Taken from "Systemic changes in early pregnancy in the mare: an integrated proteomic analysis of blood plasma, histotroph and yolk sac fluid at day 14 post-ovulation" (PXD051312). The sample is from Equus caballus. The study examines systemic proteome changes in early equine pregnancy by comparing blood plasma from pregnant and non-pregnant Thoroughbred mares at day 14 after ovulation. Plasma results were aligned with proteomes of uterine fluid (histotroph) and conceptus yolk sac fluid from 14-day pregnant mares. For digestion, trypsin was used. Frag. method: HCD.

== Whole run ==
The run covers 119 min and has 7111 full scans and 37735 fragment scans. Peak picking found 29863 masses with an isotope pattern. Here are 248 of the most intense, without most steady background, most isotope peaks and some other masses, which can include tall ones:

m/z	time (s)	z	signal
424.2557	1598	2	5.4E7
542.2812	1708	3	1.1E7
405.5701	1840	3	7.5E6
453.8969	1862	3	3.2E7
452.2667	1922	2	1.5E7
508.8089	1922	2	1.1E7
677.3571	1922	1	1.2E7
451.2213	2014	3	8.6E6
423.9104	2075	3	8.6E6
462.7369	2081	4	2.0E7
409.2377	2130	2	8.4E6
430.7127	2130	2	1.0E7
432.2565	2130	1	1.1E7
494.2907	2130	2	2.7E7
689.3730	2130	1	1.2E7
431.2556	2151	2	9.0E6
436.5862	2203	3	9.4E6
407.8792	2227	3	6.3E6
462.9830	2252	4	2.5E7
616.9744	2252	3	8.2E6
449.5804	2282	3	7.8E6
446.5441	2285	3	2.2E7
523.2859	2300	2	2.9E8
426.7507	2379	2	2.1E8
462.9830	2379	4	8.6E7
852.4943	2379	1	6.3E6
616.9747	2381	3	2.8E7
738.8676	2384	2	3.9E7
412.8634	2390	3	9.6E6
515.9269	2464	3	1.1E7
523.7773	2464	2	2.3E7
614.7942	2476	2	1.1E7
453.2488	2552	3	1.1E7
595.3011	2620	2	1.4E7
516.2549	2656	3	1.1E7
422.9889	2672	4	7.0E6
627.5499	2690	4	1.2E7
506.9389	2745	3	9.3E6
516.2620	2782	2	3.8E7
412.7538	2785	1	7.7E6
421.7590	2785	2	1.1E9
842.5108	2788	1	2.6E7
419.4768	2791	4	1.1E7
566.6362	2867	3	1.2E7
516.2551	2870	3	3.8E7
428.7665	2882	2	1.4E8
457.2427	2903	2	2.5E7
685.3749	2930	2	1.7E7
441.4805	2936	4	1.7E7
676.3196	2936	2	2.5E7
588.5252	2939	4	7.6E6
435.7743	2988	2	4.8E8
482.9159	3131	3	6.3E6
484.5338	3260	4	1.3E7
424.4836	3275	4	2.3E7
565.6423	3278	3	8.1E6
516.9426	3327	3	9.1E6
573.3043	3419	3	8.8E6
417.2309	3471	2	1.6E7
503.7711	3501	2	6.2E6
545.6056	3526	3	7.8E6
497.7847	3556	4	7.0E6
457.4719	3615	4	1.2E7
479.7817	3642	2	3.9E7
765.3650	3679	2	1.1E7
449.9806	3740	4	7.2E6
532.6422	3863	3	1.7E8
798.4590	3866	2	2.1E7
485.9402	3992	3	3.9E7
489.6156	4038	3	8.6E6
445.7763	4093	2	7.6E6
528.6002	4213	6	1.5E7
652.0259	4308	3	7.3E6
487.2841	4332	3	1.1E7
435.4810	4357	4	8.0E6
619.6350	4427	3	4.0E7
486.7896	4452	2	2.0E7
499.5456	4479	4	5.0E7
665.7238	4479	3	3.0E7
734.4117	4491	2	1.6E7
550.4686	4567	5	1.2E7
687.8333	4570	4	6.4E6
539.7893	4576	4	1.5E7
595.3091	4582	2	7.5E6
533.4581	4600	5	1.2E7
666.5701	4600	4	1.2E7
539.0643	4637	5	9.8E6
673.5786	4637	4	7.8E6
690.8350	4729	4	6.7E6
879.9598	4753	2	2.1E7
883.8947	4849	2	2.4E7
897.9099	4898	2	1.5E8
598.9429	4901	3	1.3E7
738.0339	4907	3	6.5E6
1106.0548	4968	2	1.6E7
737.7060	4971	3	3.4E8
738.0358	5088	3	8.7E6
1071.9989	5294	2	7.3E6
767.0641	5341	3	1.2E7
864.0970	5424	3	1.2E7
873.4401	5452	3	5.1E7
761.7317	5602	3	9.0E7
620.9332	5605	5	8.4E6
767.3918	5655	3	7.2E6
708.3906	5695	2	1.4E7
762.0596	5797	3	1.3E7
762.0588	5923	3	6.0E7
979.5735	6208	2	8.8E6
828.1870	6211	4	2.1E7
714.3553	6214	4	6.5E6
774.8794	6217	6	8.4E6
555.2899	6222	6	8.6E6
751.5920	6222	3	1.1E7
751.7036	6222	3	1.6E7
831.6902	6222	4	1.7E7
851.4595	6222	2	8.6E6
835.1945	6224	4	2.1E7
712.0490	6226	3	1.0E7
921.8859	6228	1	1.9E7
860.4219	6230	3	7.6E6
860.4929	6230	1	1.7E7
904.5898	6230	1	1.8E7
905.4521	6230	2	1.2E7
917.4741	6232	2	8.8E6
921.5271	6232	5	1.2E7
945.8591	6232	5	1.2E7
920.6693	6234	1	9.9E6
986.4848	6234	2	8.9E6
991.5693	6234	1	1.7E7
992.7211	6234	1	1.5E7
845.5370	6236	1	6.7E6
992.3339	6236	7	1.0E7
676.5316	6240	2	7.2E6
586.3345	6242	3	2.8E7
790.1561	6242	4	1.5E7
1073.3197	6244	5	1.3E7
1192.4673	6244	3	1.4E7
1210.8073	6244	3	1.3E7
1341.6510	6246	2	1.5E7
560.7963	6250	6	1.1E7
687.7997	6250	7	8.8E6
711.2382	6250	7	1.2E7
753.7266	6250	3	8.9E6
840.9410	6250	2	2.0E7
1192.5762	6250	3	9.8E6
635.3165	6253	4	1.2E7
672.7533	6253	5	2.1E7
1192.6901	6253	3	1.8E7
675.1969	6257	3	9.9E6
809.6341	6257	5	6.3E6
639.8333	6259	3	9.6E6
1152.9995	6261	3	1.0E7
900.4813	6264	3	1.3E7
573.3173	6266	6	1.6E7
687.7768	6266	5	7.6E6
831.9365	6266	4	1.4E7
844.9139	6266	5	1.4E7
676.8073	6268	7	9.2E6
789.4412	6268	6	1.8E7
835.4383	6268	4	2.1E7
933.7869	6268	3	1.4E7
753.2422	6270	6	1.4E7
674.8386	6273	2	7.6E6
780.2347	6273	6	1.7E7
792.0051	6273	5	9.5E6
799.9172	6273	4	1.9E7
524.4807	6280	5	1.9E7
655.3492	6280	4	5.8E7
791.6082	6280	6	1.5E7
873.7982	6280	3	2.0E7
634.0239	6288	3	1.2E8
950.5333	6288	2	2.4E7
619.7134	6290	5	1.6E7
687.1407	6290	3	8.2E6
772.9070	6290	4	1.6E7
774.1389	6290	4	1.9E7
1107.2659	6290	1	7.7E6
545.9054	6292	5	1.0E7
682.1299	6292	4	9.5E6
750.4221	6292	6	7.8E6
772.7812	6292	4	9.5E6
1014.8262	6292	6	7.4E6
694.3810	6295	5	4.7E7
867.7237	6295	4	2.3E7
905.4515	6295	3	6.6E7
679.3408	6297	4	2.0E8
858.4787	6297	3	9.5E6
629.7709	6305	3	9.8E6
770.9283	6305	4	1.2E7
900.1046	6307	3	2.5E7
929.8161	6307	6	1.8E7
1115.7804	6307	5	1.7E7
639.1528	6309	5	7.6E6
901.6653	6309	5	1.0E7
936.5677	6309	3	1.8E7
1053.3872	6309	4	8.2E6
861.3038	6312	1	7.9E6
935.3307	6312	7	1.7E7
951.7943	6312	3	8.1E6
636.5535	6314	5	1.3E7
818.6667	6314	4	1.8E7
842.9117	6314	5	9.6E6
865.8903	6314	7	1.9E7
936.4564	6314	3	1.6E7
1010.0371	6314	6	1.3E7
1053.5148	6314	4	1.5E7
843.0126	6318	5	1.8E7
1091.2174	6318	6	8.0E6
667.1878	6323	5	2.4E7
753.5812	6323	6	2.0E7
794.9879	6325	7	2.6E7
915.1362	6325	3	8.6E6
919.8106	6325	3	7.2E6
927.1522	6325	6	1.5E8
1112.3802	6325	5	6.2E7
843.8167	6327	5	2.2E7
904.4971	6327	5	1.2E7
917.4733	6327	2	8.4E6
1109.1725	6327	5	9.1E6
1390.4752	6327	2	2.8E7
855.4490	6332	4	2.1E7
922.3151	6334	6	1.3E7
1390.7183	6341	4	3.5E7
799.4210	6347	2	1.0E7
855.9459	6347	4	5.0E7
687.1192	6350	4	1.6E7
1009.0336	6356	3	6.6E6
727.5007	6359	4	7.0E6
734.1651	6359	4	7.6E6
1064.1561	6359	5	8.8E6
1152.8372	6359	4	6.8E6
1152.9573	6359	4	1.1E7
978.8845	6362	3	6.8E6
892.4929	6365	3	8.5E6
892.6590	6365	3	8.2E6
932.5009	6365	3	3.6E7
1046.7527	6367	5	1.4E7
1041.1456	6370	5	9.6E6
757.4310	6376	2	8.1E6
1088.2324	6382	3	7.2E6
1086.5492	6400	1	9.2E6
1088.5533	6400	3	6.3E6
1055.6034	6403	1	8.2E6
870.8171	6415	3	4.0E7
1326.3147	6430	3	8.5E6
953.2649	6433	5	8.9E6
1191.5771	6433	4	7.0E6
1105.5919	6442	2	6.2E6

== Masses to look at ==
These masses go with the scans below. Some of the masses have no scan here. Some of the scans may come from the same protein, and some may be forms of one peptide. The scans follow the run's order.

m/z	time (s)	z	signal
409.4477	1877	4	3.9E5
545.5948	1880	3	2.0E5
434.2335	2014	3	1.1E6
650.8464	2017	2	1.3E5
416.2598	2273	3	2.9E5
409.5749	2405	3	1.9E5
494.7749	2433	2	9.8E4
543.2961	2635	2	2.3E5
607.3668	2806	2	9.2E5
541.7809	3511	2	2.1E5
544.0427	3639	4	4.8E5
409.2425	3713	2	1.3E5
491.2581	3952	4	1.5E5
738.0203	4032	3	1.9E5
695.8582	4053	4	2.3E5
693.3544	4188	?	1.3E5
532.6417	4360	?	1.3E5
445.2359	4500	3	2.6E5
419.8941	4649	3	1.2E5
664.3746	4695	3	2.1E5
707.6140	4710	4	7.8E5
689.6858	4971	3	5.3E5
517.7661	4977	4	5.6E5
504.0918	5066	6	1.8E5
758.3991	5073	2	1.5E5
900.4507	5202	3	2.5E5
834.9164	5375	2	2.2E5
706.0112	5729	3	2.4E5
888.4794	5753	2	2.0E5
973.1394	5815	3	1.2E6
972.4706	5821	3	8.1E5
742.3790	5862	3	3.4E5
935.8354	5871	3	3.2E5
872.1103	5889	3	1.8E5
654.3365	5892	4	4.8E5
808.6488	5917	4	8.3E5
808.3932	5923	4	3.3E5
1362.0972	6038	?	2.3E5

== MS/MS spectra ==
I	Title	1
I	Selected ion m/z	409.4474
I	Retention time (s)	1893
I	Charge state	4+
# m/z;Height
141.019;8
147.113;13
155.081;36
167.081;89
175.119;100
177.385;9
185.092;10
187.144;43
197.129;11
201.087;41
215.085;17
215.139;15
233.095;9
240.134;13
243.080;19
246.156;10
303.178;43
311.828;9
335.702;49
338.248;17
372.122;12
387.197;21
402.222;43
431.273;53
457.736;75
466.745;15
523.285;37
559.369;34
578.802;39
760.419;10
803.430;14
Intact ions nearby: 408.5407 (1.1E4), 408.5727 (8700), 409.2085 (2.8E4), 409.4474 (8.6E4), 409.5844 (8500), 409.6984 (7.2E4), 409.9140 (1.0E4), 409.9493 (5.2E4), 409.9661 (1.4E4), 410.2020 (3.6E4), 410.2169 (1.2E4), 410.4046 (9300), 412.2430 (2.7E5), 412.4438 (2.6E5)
Matched peaks:
175.119: y1
201.087: int(EA)
233.095: a2
243.080: b2-H2O
303.178: y2
335.702: y5-H2O++
372.122: b3-H2O
402.222: y6++
431.273: y3
457.736: y7-H2O++
466.745: y7++
523.285: y8++
559.369: y4
578.802: y9-H2O++
803.430: y6
Best candidate: EMEAELEDEKKQR, very high
From: Myosin-9 (MYH9, F6X485)

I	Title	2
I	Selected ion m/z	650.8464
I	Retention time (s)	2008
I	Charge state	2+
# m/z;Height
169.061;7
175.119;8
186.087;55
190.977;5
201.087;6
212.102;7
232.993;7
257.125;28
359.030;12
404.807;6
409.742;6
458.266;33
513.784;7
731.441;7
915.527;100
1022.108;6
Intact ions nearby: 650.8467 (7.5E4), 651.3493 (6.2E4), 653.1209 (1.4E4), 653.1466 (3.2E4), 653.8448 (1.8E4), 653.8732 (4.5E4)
Matched peaks:
169.061: b2-NH3
175.119: y1
186.087: b2
201.087: int(AE)
257.125: b3
409.742: y7++
458.266: y8++
513.784: y9-H2O++
731.441: y6
915.527: y8
Best candidate: ANAEPSEKVSLR, very high
From: CD109 antigen (CD109, A0A3Q2H3X2)

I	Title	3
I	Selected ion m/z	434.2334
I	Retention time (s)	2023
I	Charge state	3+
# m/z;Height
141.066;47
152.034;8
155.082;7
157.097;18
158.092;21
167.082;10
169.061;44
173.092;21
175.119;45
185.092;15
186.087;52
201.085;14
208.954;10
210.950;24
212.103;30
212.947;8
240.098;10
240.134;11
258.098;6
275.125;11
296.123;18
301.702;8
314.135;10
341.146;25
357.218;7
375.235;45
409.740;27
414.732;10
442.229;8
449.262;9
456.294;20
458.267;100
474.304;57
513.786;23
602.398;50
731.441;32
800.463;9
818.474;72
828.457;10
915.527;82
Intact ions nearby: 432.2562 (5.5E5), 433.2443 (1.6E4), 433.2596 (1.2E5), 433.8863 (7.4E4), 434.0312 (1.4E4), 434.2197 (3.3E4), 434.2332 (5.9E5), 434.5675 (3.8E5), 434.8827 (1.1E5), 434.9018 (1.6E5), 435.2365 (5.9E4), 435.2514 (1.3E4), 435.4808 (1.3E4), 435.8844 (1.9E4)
The same neutral mass as scan 2, in a different charge state and at about the same time. Shared peaks include scan 2's b2, y1, y6, y7++, y8 and y8++.
Matched peaks:
157.097: int(PS-CO)
158.092: a2
167.082: int(PS-H2O)
169.061: b2-NH3
173.092: int(AE-CO)
175.119: y1
185.092: int(PS)
186.087: b2
201.085: int(AE)
240.098: b3-NH3
296.123: int(EPS-H2O)
301.702: y5++
314.135: int(EPS)
375.235: y3
409.740: y7++
442.229: int(PSEK)
449.262: y8-H2O++
456.294: y4-H2O
458.267: y8++
474.304: y4
513.786: y9-H2O++
602.398: y5
731.441: y6
800.463: y7-H2O
818.474: y7
915.527: y8
Best candidate: ANAEPSEKVSLR, very high
From: CD109 antigen (CD109, A0A3Q2H3X2)

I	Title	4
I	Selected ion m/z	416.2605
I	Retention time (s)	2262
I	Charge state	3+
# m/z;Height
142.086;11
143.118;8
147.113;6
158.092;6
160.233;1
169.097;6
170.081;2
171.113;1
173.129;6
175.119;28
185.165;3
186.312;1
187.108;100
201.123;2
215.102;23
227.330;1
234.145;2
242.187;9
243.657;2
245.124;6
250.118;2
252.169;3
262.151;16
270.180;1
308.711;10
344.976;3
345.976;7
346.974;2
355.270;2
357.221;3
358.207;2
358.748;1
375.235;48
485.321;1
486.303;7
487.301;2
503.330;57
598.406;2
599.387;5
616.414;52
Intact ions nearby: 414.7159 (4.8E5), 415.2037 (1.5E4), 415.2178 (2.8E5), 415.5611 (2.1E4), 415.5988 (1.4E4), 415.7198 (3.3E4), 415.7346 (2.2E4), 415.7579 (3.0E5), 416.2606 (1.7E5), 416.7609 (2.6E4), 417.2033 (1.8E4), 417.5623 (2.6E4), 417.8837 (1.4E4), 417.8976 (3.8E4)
Matched peaks:
143.118: int(LG-CO)
158.092: y1-NH3
171.113: int(LG)
175.119: y1
242.187: int(KI)
243.657: b4-NH3++
245.124: y2-NH3
252.169: b4++
262.151: y2
308.711: b5++
357.221: b3-H2O
358.207: b3-NH3
375.235: b3
485.321: b4-H2O
486.303: b4-NH3
503.330: b4
598.406: b5-H2O
599.387: b5-NH3
616.414: b5
Best candidate: VFKKIQALGSR, moderate
From: Phosphatidylinositol-4-phosphate 5-kinase type 1 beta (PIP5K1B, A0A9L0R1N6), if the peptide is right

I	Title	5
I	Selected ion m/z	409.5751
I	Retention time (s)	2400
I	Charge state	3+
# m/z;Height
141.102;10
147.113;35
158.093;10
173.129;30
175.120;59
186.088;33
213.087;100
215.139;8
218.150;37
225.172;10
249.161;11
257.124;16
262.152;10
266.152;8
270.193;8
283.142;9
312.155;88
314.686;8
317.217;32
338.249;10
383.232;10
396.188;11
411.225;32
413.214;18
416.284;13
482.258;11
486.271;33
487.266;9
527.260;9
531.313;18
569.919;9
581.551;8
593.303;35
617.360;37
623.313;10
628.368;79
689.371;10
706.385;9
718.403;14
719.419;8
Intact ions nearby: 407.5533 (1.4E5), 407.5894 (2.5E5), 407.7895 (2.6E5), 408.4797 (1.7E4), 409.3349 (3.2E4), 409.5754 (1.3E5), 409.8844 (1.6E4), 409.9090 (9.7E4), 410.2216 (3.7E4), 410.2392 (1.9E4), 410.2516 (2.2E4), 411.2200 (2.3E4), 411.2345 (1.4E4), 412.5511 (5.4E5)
Matched peaks:
147.113: y1
218.150: y2
257.124: int(GQA)
312.155: int(PDV)
314.686: y6++
317.217: y3
411.225: int(PDVV)
416.284: y4
482.258: int(PDVVA)
486.271: b5
531.313: y5
628.368: y6
Best candidate: TKGQALPDVVAK, very high
From: 10-formyltetrahydrofolate dehydrogenase (ALDH1L1, H9H007)

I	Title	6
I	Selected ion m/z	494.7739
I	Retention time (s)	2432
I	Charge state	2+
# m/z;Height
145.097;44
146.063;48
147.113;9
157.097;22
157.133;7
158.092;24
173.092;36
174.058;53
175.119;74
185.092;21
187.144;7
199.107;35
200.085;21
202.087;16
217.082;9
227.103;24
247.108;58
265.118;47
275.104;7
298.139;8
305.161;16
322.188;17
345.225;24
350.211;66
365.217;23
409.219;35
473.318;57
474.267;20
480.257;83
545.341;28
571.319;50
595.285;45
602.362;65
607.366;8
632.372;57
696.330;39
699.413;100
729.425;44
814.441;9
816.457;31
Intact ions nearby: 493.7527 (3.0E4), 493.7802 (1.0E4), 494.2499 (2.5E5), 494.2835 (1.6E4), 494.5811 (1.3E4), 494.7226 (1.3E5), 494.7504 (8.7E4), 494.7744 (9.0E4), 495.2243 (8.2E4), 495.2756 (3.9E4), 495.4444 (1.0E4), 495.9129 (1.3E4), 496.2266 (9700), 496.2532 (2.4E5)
Matched peaks:
145.097: a2
158.092: y1-NH3
173.092: b2
175.119: y1
365.217: y7++
545.341: y5
632.372: y6
729.425: y7
816.457: y8
Best candidate: TASPSGSLLR, very high
From: Nuclear factor NF-kappa-B p100 subunit (NFKB2, F7CFE2)

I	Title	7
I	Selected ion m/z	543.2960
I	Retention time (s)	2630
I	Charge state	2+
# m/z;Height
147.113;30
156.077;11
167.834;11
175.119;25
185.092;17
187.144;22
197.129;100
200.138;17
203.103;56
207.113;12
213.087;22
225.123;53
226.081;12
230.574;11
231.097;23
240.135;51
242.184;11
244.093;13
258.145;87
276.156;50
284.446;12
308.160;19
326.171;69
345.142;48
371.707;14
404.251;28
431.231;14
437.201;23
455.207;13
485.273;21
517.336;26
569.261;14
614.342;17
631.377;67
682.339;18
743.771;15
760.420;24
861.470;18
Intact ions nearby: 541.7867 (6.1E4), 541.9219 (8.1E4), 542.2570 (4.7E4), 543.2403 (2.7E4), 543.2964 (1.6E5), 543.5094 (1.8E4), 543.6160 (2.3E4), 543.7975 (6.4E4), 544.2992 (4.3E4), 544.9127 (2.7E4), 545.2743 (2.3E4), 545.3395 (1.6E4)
Matched peaks:
147.113: y1
197.129: a2
203.103: int(TE-CO)
207.113: b2-H2O
213.087: int(TE-H2O)
225.123: b2
226.081: int(EN-H2O)
231.097: int(TE)
242.184: int(LK)
244.093: int(EN)
258.145: y2-H2O
276.156: y2
308.160: b3-H2O
326.171: b3
345.142: int(TEN)
371.707: y6-H2O++
404.251: y3
431.231: y7++
437.201: b4-H2O
455.207: b4
485.273: int(ENLK)
517.336: y4
569.261: b5
614.342: y5-NH3
631.377: y5
682.339: b6
760.420: y6
861.470: y7
Best candidate: (-17.03)-QLTENLKEK, very high
From: CD109 antigen (CD109, A0A3Q2H3X2)

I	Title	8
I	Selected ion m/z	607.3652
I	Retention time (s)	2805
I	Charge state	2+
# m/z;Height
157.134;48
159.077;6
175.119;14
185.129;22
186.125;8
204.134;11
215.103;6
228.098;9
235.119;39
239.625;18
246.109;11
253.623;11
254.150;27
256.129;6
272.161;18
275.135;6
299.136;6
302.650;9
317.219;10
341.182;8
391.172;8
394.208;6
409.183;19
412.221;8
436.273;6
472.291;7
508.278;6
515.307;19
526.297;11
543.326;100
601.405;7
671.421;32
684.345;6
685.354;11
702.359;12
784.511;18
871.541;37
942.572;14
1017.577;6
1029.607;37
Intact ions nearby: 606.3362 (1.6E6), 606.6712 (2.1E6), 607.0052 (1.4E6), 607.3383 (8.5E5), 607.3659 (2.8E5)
Matched peaks:
157.134: a2
159.077: int(SA)
175.119: y1
185.129: b2
228.098: int(SAS-H2O)
246.109: int(SAS)
254.150: b3-H2O
256.129: int(PGT)
272.161: b3
412.221: b5-H2O
436.273: y8++
515.307: y10++
526.297: y5-NH3
543.326: y5
784.511: y7
871.541: y8
942.572: y9
1029.607: y10
Best candidate: ALSASLKPGTIR, very high
From: Amine oxidase (LOC100147151, F7CWC8)

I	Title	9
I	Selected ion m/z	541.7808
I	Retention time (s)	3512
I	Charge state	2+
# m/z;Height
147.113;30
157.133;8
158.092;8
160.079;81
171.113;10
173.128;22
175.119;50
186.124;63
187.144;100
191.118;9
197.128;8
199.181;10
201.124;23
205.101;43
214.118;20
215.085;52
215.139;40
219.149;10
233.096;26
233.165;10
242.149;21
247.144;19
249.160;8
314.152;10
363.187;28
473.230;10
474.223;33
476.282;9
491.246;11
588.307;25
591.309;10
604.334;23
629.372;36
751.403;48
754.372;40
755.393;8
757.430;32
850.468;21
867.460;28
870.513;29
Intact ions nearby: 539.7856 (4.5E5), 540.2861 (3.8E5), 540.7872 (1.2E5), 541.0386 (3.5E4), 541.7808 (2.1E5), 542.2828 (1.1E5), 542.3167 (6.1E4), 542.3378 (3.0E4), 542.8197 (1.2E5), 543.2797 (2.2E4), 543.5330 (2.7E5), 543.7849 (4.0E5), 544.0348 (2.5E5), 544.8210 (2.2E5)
Matched peaks:
147.113: y1
205.101: a2
215.085: b2-H2O
233.096: b2
314.152: b3-H2O
363.187: y3
473.230: y4-H2O
474.223: y4-NH3
491.246: y4
604.334: y5
751.403: y6
850.468: y7
Best candidate: MTVFIQTDK, very high
From: CD109 antigen (CD109, A0A3Q2H3X2)

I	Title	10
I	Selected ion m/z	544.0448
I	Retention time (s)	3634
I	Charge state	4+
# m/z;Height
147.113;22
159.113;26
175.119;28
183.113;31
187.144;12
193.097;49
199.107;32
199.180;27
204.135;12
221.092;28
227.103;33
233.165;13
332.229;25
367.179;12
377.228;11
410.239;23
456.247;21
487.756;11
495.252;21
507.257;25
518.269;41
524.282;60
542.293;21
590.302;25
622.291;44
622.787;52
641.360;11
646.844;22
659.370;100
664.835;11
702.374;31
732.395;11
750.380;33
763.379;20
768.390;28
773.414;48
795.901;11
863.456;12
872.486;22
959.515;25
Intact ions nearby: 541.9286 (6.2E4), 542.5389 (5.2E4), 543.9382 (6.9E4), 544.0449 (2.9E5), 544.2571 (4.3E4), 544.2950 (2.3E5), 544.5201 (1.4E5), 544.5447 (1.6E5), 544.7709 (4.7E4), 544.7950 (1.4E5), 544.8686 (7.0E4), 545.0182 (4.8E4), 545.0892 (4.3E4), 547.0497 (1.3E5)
Matched peaks:
147.113: y1
193.097: int(GY-CO)
199.107: int(PT)
204.135: y2
221.092: int(GY)
227.103: int(PE)
332.229: y3
410.239: b4-H2O
456.247: int(PTEK)
524.282: b5-H2O
542.293: b5
590.302: y11++
641.360: y6-H2O
646.844: y12++
659.370: y6
750.380: b7-H2O
768.390: b7
773.414: y7
863.456: b8-H2O
872.486: y8
959.515: y9
Best candidate: EVKANPELLGYSVNPTEKGK, very high
From: Amine oxidase (LOC100147151, F7CWC8)

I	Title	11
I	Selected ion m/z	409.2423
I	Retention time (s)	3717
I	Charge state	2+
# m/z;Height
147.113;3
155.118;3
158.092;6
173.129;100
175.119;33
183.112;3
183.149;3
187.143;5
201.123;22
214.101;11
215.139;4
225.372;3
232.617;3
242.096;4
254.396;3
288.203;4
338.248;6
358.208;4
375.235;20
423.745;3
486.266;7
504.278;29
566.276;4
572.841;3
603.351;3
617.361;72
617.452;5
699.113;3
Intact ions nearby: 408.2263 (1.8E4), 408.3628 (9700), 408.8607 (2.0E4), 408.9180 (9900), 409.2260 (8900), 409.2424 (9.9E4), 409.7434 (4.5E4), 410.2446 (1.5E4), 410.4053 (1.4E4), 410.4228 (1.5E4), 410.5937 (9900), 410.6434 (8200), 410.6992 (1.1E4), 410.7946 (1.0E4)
Matched peaks:
158.092: y1-NH3
173.129: a2
175.119: y1
183.112: b2-H2O
201.123: b2
288.203: y2
358.208: y3-NH3
375.235: y3
486.266: y4-H2O
504.278: y4
617.361: y5
Best candidate: SLLESLR, very high
From: Amine oxidase (LOC100147151, F7CWC8)

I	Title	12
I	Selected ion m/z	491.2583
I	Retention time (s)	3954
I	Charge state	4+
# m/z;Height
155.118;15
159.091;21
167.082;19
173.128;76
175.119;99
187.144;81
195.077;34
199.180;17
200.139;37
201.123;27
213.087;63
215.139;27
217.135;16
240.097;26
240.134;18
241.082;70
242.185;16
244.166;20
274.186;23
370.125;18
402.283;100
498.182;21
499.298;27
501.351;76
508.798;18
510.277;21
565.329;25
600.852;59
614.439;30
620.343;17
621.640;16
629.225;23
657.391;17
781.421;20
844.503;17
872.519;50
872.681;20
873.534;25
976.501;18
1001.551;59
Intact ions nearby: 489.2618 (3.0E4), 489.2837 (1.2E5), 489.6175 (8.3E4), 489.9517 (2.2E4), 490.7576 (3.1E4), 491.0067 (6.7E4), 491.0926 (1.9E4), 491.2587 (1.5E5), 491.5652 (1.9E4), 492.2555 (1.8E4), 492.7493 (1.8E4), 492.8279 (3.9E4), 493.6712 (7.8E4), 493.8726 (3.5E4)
Matched peaks:
175.119: y1
200.139: int(AK)
240.097: b2-H2O
241.082: b2-NH3
274.186: y2
370.125: b3-NH3
402.283: y3
498.182: b4-H2O
501.351: y4
565.329: y9++
600.852: y10++
614.439: y5
629.225: b5-H2O
657.391: y11++
872.519: y7
1001.551: y8
Best candidate: QEEEMIAKEEELVKVR via the M+2 peak, very high
From: Myosin-9 (MYH9, F6X485)

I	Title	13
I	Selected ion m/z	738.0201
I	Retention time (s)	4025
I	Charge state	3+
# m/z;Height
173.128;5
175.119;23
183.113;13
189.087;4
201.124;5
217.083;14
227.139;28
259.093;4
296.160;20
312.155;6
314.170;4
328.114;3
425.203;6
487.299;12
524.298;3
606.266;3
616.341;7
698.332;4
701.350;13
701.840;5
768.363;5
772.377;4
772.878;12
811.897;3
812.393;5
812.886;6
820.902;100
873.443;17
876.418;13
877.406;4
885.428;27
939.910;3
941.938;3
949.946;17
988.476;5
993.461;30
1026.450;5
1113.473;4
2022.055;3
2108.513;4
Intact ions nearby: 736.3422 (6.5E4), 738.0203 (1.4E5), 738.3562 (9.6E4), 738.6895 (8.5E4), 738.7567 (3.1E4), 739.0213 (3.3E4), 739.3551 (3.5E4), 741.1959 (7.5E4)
Matched peaks:
173.128: int(LS-CO)
175.119: y1
183.113: int(LS-H2O)
189.087: int(SE-CO)
201.124: int(LS)
217.083: int(SE)
227.139: b2
259.093: int(EE)
296.160: b3-H2O
314.170: b3
425.203: b4-H2O
487.299: y5
524.298: int(PAAGAR)
616.341: y6
772.377: y16++
811.897: y17-H2O++
812.393: y17-NH3++
820.902: y17++
873.443: y9
876.418: y18-H2O++
885.428: y18++
949.946: y19++
988.476: y10
993.461: y20++
Best candidate: (+42.01)-ALSEEPAAGAREDGAEEGALAR, very high
From: Tubulin-specific chaperone D (TBCD, A0A9L0T322)

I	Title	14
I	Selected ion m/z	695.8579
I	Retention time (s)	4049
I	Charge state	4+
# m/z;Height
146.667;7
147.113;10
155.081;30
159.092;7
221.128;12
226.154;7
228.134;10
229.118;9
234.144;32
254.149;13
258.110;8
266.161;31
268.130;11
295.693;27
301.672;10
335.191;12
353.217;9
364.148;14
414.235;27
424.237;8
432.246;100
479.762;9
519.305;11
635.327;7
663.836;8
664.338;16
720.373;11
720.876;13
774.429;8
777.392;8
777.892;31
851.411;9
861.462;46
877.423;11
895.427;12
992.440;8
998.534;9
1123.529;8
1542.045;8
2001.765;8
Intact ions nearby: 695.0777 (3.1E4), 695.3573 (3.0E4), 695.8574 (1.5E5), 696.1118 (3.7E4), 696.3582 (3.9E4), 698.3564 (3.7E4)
Matched peaks:
147.113: y1
155.081: int(PG)
159.092: y3-H2O++
226.154: int(KP)
228.134: int(VQ)
229.118: int(DL)
234.144: y2
254.149: int(PGV)
258.110: int(QE)
266.161: b2
335.191: y3
353.217: int(PGVV)
364.148: int(TFD)
414.235: y4-H2O
432.246: y4
479.762: b9-H2O++
519.305: b5
635.327: y13++
663.836: y14++
664.338: y14++ M+1
720.373: y15++
720.876: y15++ M+1
774.429: y8
777.892: y16++
851.411: y17++
861.462: y9
998.534: y10
Best candidate: HKPGVVQETTFDLGGDVHSGTALPTSK via the M+2 peak, very high
From: Afadin (AFDN, A0A3Q2L1F7)

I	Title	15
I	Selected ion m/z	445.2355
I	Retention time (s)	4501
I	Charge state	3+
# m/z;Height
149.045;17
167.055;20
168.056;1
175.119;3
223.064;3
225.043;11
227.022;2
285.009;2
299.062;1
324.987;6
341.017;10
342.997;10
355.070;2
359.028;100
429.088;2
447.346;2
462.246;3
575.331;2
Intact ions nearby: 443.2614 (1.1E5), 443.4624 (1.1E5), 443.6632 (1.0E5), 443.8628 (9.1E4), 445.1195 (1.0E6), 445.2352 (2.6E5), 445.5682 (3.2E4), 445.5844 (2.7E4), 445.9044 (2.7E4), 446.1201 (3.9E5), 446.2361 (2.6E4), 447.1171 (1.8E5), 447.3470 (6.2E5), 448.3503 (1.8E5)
Matched peaks:
175.119: y1
462.246: y3
575.331: y4
Best candidate: AKEALDMLTWR, high
From: CD109 antigen (CD109, A0A3Q2H3X2)

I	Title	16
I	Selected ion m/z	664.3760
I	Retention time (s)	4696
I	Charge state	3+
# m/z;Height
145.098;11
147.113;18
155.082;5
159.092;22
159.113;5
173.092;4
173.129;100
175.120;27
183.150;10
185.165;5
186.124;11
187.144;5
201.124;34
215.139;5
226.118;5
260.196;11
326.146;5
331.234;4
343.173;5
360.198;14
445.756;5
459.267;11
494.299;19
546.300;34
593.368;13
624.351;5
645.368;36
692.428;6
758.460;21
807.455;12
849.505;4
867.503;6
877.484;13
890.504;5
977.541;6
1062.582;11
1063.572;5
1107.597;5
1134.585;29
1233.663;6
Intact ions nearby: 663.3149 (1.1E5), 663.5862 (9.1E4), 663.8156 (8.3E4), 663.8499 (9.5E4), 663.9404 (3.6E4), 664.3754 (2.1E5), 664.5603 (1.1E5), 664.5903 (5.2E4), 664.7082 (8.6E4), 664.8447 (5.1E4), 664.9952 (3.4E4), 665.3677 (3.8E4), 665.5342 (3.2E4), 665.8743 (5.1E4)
Matched peaks:
175.120: y1
343.173: y3-NH3
360.198: y3
459.267: y4
546.300: y5
624.351: b6
645.368: y6
758.460: y7
807.455: b17-H2O++
867.503: y17++
877.484: b9
1134.585: b12
1233.663: b13
Best candidate: AGEPLRPGVGAEVLVSVGQR, high
From: Thymidine phosphorylase (TYMP, A0A9L0T2D6)

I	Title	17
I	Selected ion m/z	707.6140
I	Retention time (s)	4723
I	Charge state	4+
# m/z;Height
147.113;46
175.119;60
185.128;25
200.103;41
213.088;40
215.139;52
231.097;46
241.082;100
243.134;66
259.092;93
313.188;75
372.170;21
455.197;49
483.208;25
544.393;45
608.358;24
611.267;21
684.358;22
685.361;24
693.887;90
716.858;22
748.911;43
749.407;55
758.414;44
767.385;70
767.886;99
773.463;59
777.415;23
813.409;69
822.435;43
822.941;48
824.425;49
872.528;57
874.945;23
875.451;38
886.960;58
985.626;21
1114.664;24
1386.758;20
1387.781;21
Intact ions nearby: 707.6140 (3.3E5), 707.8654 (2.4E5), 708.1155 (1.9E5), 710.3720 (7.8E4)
Matched peaks:
147.113: y1
185.128: b2
200.103: int(AQ)
213.088: int(TE-H2O)
215.139: int(LE-CO)
231.097: int(TE)
241.082: int(EE-H2O)
243.134: int(LE)
259.092: int(EE)
313.188: b3
544.393: y4
608.358: y10++
684.358: b6
693.887: y12++
748.911: y13-H2O++
749.407: y13-NH3++
773.463: y6
813.409: b7
822.435: y14++
822.941: y14++ M+1
872.528: y7
886.960: y15++
985.626: y8
1114.664: y9
1386.758: y12
Best candidate: IAQLEEELEEEQGNTELVNDRLKK, very high
From: Myosin-9 (MYH9, F6X485)

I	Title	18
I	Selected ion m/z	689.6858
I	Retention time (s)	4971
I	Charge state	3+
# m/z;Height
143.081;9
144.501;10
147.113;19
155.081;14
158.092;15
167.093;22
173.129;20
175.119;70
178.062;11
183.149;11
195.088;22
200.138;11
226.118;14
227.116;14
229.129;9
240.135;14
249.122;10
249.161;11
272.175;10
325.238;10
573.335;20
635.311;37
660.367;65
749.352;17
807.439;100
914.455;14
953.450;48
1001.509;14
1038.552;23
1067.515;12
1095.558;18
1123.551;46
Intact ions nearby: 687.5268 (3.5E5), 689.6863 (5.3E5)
Matched peaks:
158.092: y1-NH3
167.093: int(GH-CO)
175.119: y1
195.088: int(GH)
227.116: b2-NH3
573.335: y5
635.311: b5
660.367: y6
749.352: b7
807.439: y7
953.450: b9
1001.509: y9
1095.558: a11
1123.551: b11
Best candidate: SRYIDGGFGLGHFSSPLTR, very high
From: Amine oxidase (G6PC1, F7DLT3)

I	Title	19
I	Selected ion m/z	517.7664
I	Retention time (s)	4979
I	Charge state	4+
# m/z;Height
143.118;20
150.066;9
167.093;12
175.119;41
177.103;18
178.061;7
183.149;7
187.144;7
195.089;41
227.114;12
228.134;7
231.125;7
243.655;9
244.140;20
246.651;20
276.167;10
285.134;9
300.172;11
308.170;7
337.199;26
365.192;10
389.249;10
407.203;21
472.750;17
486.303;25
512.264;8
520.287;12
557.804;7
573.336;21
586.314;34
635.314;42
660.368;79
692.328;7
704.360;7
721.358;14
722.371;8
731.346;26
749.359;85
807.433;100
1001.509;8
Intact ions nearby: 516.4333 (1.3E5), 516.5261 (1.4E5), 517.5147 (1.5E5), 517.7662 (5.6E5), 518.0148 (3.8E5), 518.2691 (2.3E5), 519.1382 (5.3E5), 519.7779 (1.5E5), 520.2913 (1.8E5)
Matched peaks:
167.093: int(GH-CO)
175.119: y1
195.089: int(GH)
227.114: b2-NH3
228.134: int(GLG)
243.655: y4++
244.140: b2
276.167: y2
285.134: int(HF)
308.170: int(LGH)
365.192: int(GLGH)
389.249: y3
407.203: b3
472.750: y8++
486.303: y4
520.287: b4
557.804: y10++
573.336: y5
586.314: y11++
635.314: b5
660.368: y6
721.358: a7
731.346: b7-H2O
749.359: b7
807.433: y7
1001.509: y9
Best candidate: SRYIDGGFGLGHFSSPLTR via the M+1 peak, very high
From: Amine oxidase (G6PC1, F7DLT3)

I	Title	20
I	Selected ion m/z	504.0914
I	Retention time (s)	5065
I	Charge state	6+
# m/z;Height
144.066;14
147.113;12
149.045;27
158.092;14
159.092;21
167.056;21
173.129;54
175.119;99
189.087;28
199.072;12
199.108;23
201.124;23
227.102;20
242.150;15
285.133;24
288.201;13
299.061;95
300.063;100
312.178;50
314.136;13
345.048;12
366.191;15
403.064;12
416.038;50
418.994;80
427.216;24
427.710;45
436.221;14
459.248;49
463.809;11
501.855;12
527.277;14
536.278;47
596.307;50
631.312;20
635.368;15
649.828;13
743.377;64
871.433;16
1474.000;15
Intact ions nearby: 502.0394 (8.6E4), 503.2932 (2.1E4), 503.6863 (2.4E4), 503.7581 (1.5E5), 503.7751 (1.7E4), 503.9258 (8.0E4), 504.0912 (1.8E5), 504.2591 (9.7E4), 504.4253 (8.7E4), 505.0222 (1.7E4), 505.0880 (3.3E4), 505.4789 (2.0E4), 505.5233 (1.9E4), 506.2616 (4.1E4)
Matched peaks: none made
Best candidate: not identified

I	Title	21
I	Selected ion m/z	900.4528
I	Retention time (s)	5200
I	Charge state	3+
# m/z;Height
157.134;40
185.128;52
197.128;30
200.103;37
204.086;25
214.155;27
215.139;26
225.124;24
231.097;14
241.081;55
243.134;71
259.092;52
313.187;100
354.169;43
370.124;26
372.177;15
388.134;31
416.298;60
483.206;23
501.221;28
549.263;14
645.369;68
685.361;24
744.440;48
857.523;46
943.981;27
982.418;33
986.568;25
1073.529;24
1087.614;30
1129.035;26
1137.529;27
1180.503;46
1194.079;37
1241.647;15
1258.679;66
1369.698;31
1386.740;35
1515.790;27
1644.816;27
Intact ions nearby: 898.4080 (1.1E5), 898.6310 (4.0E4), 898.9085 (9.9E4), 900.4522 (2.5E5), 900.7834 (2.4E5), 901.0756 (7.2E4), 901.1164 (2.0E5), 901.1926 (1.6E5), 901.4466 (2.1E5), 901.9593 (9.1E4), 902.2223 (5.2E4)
Relative to scan 17, this peptide measures about 128.09 Da lighter. The peaks in common include scan 17's b2 and b3. Moved by the same mass: scan 17's y4 to 416.298 (y3 here), y6 to 645.369 (y5 here), y7 to 744.440 (y6 here), y8 to 857.523 (y7 here), y9 to 986.568 (y8 here).
Matched peaks:
157.134: a2
185.128: b2
200.103: int(AQ)
215.139: int(LE-CO)
225.124: int(LE-H2O)
231.097: int(TE)
241.081: int(EE-H2O)
243.134: int(LE)
259.092: int(EE)
313.187: b3
354.169: int(LEE-H2O)
370.124: int(EEE-H2O)
372.177: int(LEE)
388.134: int(EEE)
416.298: y3
501.221: int(LEEE)
645.369: y5
685.361: y12-NH3++
744.440: y6
857.523: y7
943.981: y16++
986.568: y8
1087.614: y9
1129.035: y19-NH3++
1137.529: y19++
1194.079: y20++
1241.647: y11-NH3
1258.679: y11
1369.698: y12-NH3
1386.740: y12
1515.790: y13
1644.816: y14
Best candidate: IAQLEEELEEEQGNTELVNDRLK, very high
From: Myosin-9 (MYH9, F6X485)

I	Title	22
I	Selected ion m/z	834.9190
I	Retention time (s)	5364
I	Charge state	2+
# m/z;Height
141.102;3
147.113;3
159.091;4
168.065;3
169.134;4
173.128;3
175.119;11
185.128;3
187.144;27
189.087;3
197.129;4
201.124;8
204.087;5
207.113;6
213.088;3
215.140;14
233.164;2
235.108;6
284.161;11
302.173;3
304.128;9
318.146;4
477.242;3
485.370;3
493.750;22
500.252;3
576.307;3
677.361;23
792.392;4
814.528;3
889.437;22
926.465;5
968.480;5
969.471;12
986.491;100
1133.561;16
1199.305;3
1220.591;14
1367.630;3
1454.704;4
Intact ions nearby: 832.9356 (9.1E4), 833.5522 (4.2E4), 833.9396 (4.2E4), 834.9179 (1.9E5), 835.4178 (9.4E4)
Matched peaks:
173.128: int(LS-CO)
175.119: y1
187.144: a2
197.129: b2-H2O
201.124: int(LS)
207.113: int(SF-CO)
213.088: int(PD)
215.140: b2
235.108: int(SF)
284.161: b3-H2O
302.173: b3
477.242: y5
493.750: y10++
576.307: y6
677.361: y7
792.392: y8
889.437: y9
968.480: y10-H2O
969.471: y10-NH3
986.491: y10
1133.561: y11
1220.591: y12
1454.704: y14
Best candidate: TLSFSFPPDTVSGSAR, very high
From: CD109 antigen (CD109, A0A3Q2H3X2)

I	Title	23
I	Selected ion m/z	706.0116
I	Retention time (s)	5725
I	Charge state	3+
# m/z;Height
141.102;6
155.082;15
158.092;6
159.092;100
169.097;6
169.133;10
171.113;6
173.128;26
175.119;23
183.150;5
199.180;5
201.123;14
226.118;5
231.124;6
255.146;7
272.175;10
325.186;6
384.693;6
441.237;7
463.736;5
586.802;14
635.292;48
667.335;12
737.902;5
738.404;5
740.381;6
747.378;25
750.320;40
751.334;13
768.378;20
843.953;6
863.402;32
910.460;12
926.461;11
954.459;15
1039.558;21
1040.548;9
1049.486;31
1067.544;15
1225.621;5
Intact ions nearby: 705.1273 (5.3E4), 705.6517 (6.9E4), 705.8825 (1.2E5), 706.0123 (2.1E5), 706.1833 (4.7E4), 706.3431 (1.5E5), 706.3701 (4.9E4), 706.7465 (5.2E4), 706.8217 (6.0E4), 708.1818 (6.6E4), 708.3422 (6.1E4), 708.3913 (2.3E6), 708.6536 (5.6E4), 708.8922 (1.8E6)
Matched peaks:
158.092: y1-NH3
159.092: imm W
175.119: y1
384.693: b6++
441.237: b3
635.292: y6
667.335: b5
740.381: a6
750.320: y7
768.378: b6
863.402: y8
926.461: a7
954.459: b7
1049.486: y9
1067.544: b8
Best candidate: RHFPETWLWLDANMGSR, very high
From: CD109 antigen (CD109, A0A3Q2H3X2)

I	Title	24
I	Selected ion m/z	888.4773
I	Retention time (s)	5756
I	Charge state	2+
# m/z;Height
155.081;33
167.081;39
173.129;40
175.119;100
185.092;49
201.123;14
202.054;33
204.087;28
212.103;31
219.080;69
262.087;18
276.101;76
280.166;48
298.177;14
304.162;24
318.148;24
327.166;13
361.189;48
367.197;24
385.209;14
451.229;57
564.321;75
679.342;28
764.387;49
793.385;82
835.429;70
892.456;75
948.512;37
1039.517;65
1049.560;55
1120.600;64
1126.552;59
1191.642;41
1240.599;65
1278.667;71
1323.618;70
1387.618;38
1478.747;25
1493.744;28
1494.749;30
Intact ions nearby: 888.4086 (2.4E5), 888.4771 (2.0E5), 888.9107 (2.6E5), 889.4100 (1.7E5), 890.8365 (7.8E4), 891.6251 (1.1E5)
Matched peaks:
173.129: a2
175.119: y1
201.123: b2
280.166: b3-H2O
298.177: b3
367.197: b4-H2O
385.209: b4
764.387: y8
835.429: y9
948.512: y10
1049.560: y11
1120.600: y12
1191.642: y13
1278.667: y14
Best candidate: SLPSLSAATLASLGGTSSR, very high
From: LRR binding FLII interacting protein 1 (LRRFIP1, F6YGR4)

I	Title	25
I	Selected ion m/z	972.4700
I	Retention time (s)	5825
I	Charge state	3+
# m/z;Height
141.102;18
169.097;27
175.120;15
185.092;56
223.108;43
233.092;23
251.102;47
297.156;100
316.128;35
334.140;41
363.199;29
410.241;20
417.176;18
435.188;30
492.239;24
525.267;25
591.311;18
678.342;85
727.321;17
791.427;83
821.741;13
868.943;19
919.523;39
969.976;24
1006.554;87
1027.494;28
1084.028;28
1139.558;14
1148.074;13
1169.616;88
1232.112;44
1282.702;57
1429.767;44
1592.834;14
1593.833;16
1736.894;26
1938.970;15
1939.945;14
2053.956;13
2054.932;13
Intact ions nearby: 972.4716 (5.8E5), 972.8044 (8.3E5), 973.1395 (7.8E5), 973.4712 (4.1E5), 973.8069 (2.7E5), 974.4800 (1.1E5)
Matched peaks:
141.102: int(PA-CO)
169.097: int(PA)
175.120: y1
223.108: a2
233.092: b2-H2O
251.102: b2
297.156: int(PAQ)
334.140: b3-H2O
363.199: y3
410.241: int(PAQL)
435.188: b4-H2O
492.239: y4
525.267: int(PAQLN(+0.98))
591.311: y5
678.342: y6
791.427: y7
868.943: y15++
919.523: y8
969.976: y17++
1006.554: y9
1027.494: y18++
1084.028: y19++
1139.558: y20-NH3++
1148.074: y20++
1169.616: y10
1232.112: y22++
1282.702: y11
1429.767: y12
1592.834: y13
1593.833: y13 M+1
1736.894: y15
1938.970: y17
2053.956: y18
Best candidate: YSTTPAQLN(+0.98)SDGSYFLYSKLSVETSR, very high
From: Immunoglobulin heavy constant mu (IGHM, H9GZQ9)

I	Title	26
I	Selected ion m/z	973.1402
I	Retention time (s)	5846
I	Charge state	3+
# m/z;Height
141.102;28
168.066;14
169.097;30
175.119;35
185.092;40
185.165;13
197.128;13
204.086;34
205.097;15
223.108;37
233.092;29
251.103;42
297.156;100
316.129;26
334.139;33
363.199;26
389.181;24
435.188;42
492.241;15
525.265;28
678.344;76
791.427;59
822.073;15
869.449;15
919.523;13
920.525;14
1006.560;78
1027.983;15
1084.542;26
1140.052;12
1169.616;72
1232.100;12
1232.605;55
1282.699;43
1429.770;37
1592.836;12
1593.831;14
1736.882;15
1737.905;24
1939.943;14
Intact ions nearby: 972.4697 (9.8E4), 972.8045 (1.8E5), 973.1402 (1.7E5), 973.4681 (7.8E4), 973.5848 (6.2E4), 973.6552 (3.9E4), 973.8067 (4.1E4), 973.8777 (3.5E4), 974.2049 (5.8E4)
Matched peaks:
141.102: int(PA-CO)
169.097: int(PA)
175.119: y1
223.108: a2
233.092: b2-H2O
251.103: b2
297.156: int(PAQ)
334.139: b3-H2O
363.199: y3
435.188: b4-H2O
492.241: y4
525.265: int(PAQLN(+0.98))
678.344: y6
791.427: y7
919.523: y8
920.525: y8 M+1
1006.560: y9
1169.616: y10
1232.100: y22++
1232.605: y22++ M+1
1282.699: y11
1429.770: y12
1592.836: y13
1593.831: y13 M+1
1736.882: y15
Best candidate: YSTTPAQLN(+0.98)SDGSYFLYSKLSVETSR via the M+2 peak, moderate; or YSTTPAQ(+0.98)LNSDGSYFLYSKLSVETSR via the M+2 peak, very low
From: Immunoglobulin heavy constant mu (IGHM, H9GZQ9)

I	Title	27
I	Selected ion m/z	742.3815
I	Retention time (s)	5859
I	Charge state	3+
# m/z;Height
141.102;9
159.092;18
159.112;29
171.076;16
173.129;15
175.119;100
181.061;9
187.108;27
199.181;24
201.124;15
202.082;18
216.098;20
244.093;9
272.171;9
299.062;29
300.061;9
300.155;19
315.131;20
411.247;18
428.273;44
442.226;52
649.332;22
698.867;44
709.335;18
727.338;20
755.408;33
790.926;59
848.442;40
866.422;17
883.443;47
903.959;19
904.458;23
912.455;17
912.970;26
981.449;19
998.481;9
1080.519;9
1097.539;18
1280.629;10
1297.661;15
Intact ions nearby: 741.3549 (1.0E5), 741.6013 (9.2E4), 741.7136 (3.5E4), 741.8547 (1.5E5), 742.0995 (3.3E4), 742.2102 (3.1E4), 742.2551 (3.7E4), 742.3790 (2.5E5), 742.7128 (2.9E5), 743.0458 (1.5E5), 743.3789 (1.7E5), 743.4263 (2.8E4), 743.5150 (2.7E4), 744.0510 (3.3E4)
Matched peaks:
159.112: a2
173.129: int(SI-CO)
175.119: y1
187.108: b2
201.124: int(SI)
202.082: int(SN)
216.098: int(NT)
244.093: int(QD)
300.155: int(DAL)
315.131: int(QDA)
411.247: y3-NH3
428.273: y3
442.226: y6++
649.332: y10++
698.867: y11++
755.408: y12++
790.926: y13++
848.442: y14++
866.422: y6-NH3
883.443: y6
903.959: y15-NH3++
904.458: y15-NH3++ M+1
981.449: y7-NH3
998.481: y7
1080.519: y8-NH3
1097.539: y8
1280.629: y10-NH3
1297.661: y10
Best candidate: VSNTQDALVSIVDYYEPRR, very high
From: CD109 antigen (CD109, A0A3Q2H3X2)

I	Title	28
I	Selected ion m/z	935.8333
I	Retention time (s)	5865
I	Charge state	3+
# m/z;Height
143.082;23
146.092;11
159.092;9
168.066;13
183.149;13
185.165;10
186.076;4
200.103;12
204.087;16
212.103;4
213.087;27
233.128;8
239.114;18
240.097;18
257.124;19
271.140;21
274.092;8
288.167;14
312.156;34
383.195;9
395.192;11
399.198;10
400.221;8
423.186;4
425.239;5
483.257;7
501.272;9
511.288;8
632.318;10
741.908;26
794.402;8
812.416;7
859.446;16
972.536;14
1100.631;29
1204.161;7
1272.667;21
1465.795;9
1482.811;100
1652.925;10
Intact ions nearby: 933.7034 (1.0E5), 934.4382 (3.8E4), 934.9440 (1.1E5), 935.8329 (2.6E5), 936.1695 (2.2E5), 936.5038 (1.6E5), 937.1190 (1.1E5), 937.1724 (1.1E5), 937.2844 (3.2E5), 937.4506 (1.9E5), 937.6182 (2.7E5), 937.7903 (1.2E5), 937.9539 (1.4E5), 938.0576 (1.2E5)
Matched peaks:
143.082: b2
200.103: int(AQ)
213.087: int(PD)
257.124: int(QQ)
271.140: b3
312.156: int(PDV)
383.195: int(PIGD)
399.198: b4
425.239: int(PDVL)
501.272: y5
511.288: int(PIGDK)
632.318: y6
741.908: y14++
859.446: y8
972.536: y9
1100.631: y10
1204.161: y24++
1272.667: y12
1465.795: y14-NH3
1482.811: y14
1652.925: y16
Best candidate: AAQQPDVLTTGAGIPIGDKLNIMTAGPR, high
From: Catalase (CAT, F7D854)

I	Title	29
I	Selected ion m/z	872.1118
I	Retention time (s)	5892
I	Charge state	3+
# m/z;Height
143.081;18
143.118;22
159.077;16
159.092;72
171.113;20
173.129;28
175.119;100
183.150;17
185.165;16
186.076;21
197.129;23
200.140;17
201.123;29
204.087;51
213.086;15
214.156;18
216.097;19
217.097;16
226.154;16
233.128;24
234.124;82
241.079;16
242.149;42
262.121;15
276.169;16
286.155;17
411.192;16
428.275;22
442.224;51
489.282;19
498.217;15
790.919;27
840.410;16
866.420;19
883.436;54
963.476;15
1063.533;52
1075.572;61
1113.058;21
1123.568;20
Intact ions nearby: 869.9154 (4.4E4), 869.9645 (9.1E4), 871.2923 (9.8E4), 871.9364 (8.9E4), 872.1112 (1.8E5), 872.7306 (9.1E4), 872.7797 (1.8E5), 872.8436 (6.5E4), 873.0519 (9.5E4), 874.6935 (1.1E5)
Compared with scan 27, this peptide measures about 389.19 Da heavier. Shared peaks include scan 27's y1, y3, y6, y6++ and y13++.
Matched peaks:
173.129: int(SI-CO)
175.119: y1
201.123: int(SI)
216.097: int(NT)
234.124: a2
262.121: b2
276.169: int(FK)
428.275: y3
442.224: y6++
489.282: b4
790.919: y13++
866.420: y6-NH3
883.436: y6
1063.533: y18++
1113.058: y19++
Best candidate: NFKVSNTQDALVSIVDYYEPRR, high
From: CD109 antigen (CD109, A0A3Q2H3X2)

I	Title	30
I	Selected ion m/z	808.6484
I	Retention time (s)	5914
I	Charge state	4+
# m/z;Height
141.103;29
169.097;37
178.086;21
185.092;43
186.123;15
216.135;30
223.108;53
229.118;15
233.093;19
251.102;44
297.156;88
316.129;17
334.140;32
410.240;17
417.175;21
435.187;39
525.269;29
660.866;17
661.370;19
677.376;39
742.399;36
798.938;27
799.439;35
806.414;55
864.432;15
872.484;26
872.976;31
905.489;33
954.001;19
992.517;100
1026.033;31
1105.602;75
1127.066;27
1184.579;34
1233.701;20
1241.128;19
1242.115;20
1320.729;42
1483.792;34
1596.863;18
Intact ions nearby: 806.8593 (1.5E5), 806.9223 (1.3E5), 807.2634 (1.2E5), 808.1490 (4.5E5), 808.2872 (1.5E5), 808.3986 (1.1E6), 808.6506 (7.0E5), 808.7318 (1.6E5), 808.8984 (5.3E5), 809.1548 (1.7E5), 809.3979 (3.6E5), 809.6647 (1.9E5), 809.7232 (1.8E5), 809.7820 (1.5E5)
Matched peaks:
141.103: int(PA-CO)
169.097: int(PA)
216.135: int(SK)
223.108: a2
229.118: int(LN(+0.98))
233.093: b2-H2O
251.102: b2
297.156: int(PAQ)
334.140: b3-H2O
410.240: int(PAQL)
435.187: b4-H2O
525.269: int(PAQLN(+0.98))
660.866: y11++
661.370: y11++ M+1
677.376: y5
742.399: y12++
798.938: y13++
799.439: y13++ M+1
806.414: y6
872.484: y14++
905.489: y7
954.001: y15++
992.517: y8
1026.033: y17++
1105.602: y9
1127.066: y19++
1184.579: y20++
1233.701: y10
1241.128: y21++
1320.729: y11
1483.792: y12
1596.863: y13
Best candidate: YSTTPAQLN(+0.98)SDGSYFLYSKLSVETSRWK via the M+2 peak, high
From: Immunoglobulin heavy constant mu (IGHM, H9GZQ9)

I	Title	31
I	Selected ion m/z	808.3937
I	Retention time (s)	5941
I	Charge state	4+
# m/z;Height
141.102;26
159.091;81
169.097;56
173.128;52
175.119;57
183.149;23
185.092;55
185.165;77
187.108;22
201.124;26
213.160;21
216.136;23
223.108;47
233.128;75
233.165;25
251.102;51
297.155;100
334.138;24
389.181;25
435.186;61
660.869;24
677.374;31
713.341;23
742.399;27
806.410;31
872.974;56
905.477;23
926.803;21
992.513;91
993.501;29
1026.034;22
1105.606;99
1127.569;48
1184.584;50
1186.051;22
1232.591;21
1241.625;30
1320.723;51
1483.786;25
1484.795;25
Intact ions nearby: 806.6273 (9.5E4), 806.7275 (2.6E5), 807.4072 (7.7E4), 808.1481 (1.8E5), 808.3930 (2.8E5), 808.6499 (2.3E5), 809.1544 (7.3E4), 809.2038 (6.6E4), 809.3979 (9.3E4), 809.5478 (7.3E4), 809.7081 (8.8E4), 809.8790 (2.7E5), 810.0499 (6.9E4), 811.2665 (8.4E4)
Matched peaks:
141.102: int(PA-CO)
159.091: imm W
169.097: int(PA)
173.128: int(LS-CO)
187.108: int(SV)
201.124: int(LS)
216.136: int(SK)
223.108: a2
251.102: b2
297.155: int(PAQ)
334.138: b3-H2O
435.186: b4-H2O
660.869: y11++
677.374: y5
742.399: y12++
806.410: y6
905.477: y7
992.513: y8
1026.034: y17++
1105.606: y9
1184.584: y20++
1232.591: y21-NH3++
1320.723: y11
1483.786: y12
1484.795: y12 M+1
Best candidate: YSTTPAQLN(+0.98)SDGSYFLYSKLSVETSRWK via the M+1 peak, high
From: Immunoglobulin heavy constant mu (IGHM, H9GZQ9)

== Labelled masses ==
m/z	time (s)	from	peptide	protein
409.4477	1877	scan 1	EMEAELEDEKKQR	MYH9
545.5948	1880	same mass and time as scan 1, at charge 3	EMEAELEDEKKQR	MYH9
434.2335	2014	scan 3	ANAEPSEKVSLR	CD109
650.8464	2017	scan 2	ANAEPSEKVSLR	CD109
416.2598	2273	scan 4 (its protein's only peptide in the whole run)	VFKKIQALGSR (uncertain)	PIP5K1B, if the peptide is right (rests on one peptide)
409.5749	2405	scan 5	TKGQALPDVVAK	ALDH1L1
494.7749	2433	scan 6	TASPSGSLLR	NFKB2
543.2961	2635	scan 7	(-17.03)-QLTENLKEK	CD109
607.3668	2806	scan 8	ALSASLKPGTIR	Amine oxidase (F7CWC8)
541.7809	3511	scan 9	MTVFIQTDK	CD109
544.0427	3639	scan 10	EVKANPELLGYSVNPTEKGK	Amine oxidase (F7CWC8)
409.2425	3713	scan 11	SLLESLR	Amine oxidase (F7CWC8)
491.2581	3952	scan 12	QEEEMIAKEEELVKVR via the M+2 peak	MYH9
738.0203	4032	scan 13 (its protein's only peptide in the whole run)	(+42.01)-ALSEEPAAGAREDGAEEGALAR	TBCD (rests on one peptide)
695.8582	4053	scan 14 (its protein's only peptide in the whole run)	HKPGVVQETTFDLGGDVHSGTALPTSK via the M+2 peak	AFDN (rests on one peptide)
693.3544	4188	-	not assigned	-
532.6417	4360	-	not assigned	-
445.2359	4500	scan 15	AKEALDMLTWR	CD109
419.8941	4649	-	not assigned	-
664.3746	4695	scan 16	AGEPLRPGVGAEVLVSVGQR	TYMP
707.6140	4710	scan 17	IAQLEEELEEEQGNTELVNDRLKK	MYH9
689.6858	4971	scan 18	SRYIDGGFGLGHFSSPLTR	G6PC1
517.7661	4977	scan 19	SRYIDGGFGLGHFSSPLTR via the M+1 peak	G6PC1
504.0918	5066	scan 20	not assigned	-
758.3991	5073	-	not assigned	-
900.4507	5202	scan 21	IAQLEEELEEEQGNTELVNDRLK	MYH9
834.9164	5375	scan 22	TLSFSFPPDTVSGSAR	CD109
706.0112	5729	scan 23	RHFPETWLWLDANMGSR	CD109
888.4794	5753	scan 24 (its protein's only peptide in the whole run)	SLPSLSAATLASLGGTSSR	LRRFIP1 (rests on one peptide)
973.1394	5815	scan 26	YSTTPAQLN(+0.98)SDGSYFLYSKLSVETSR via the M+2 peak (uncertain)	IGHM
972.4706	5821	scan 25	YSTTPAQLN(+0.98)SDGSYFLYSKLSVETSR	IGHM
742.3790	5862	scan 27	VSNTQDALVSIVDYYEPRR	CD109
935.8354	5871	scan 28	AAQQPDVLTTGAGIPIGDKLNIMTAGPR	CAT
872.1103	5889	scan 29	NFKVSNTQDALVSIVDYYEPRR	CD109
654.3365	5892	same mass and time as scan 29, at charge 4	NFKVSNTQDALVSIVDYYEPRR	CD109
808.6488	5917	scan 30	YSTTPAQLN(+0.98)SDGSYFLYSKLSVETSRWK via the M+2 peak	IGHM
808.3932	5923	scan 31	YSTTPAQLN(+0.98)SDGSYFLYSKLSVETSRWK via the M+1 peak	IGHM
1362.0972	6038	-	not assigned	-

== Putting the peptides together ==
- Scans 1, 12, 17 and 21: 4 peptides of Myosin-9 (MYH9, F6X485). These scans cover residues 864-879, 1614-1626 and 1752-1775 of its 1981 residues.
- Scans 2, 3, 7, 9, 15, 22, 23, 27 and 29: 8 peptides of CD109 antigen (CD109, A0A3Q2H3X2). These scans cover residues 204-212, 641-652, 763-779, 954-969, 1019-1027, 1179-1189 and 1443-1464 of its 1520 residues.
- Scans 8, 10 and 11: 3 peptides of Amine oxidase (LOC100147151, F7CWC8). These scans cover residues 156-175, 240-246 and 270-281 of its 530 residues.
- Scans 25, 26, 30 and 31: 2 peptides of Immunoglobulin heavy constant mu (IGHM, H9GZQ9). These scans cover residues 400-427 of its 525 residues.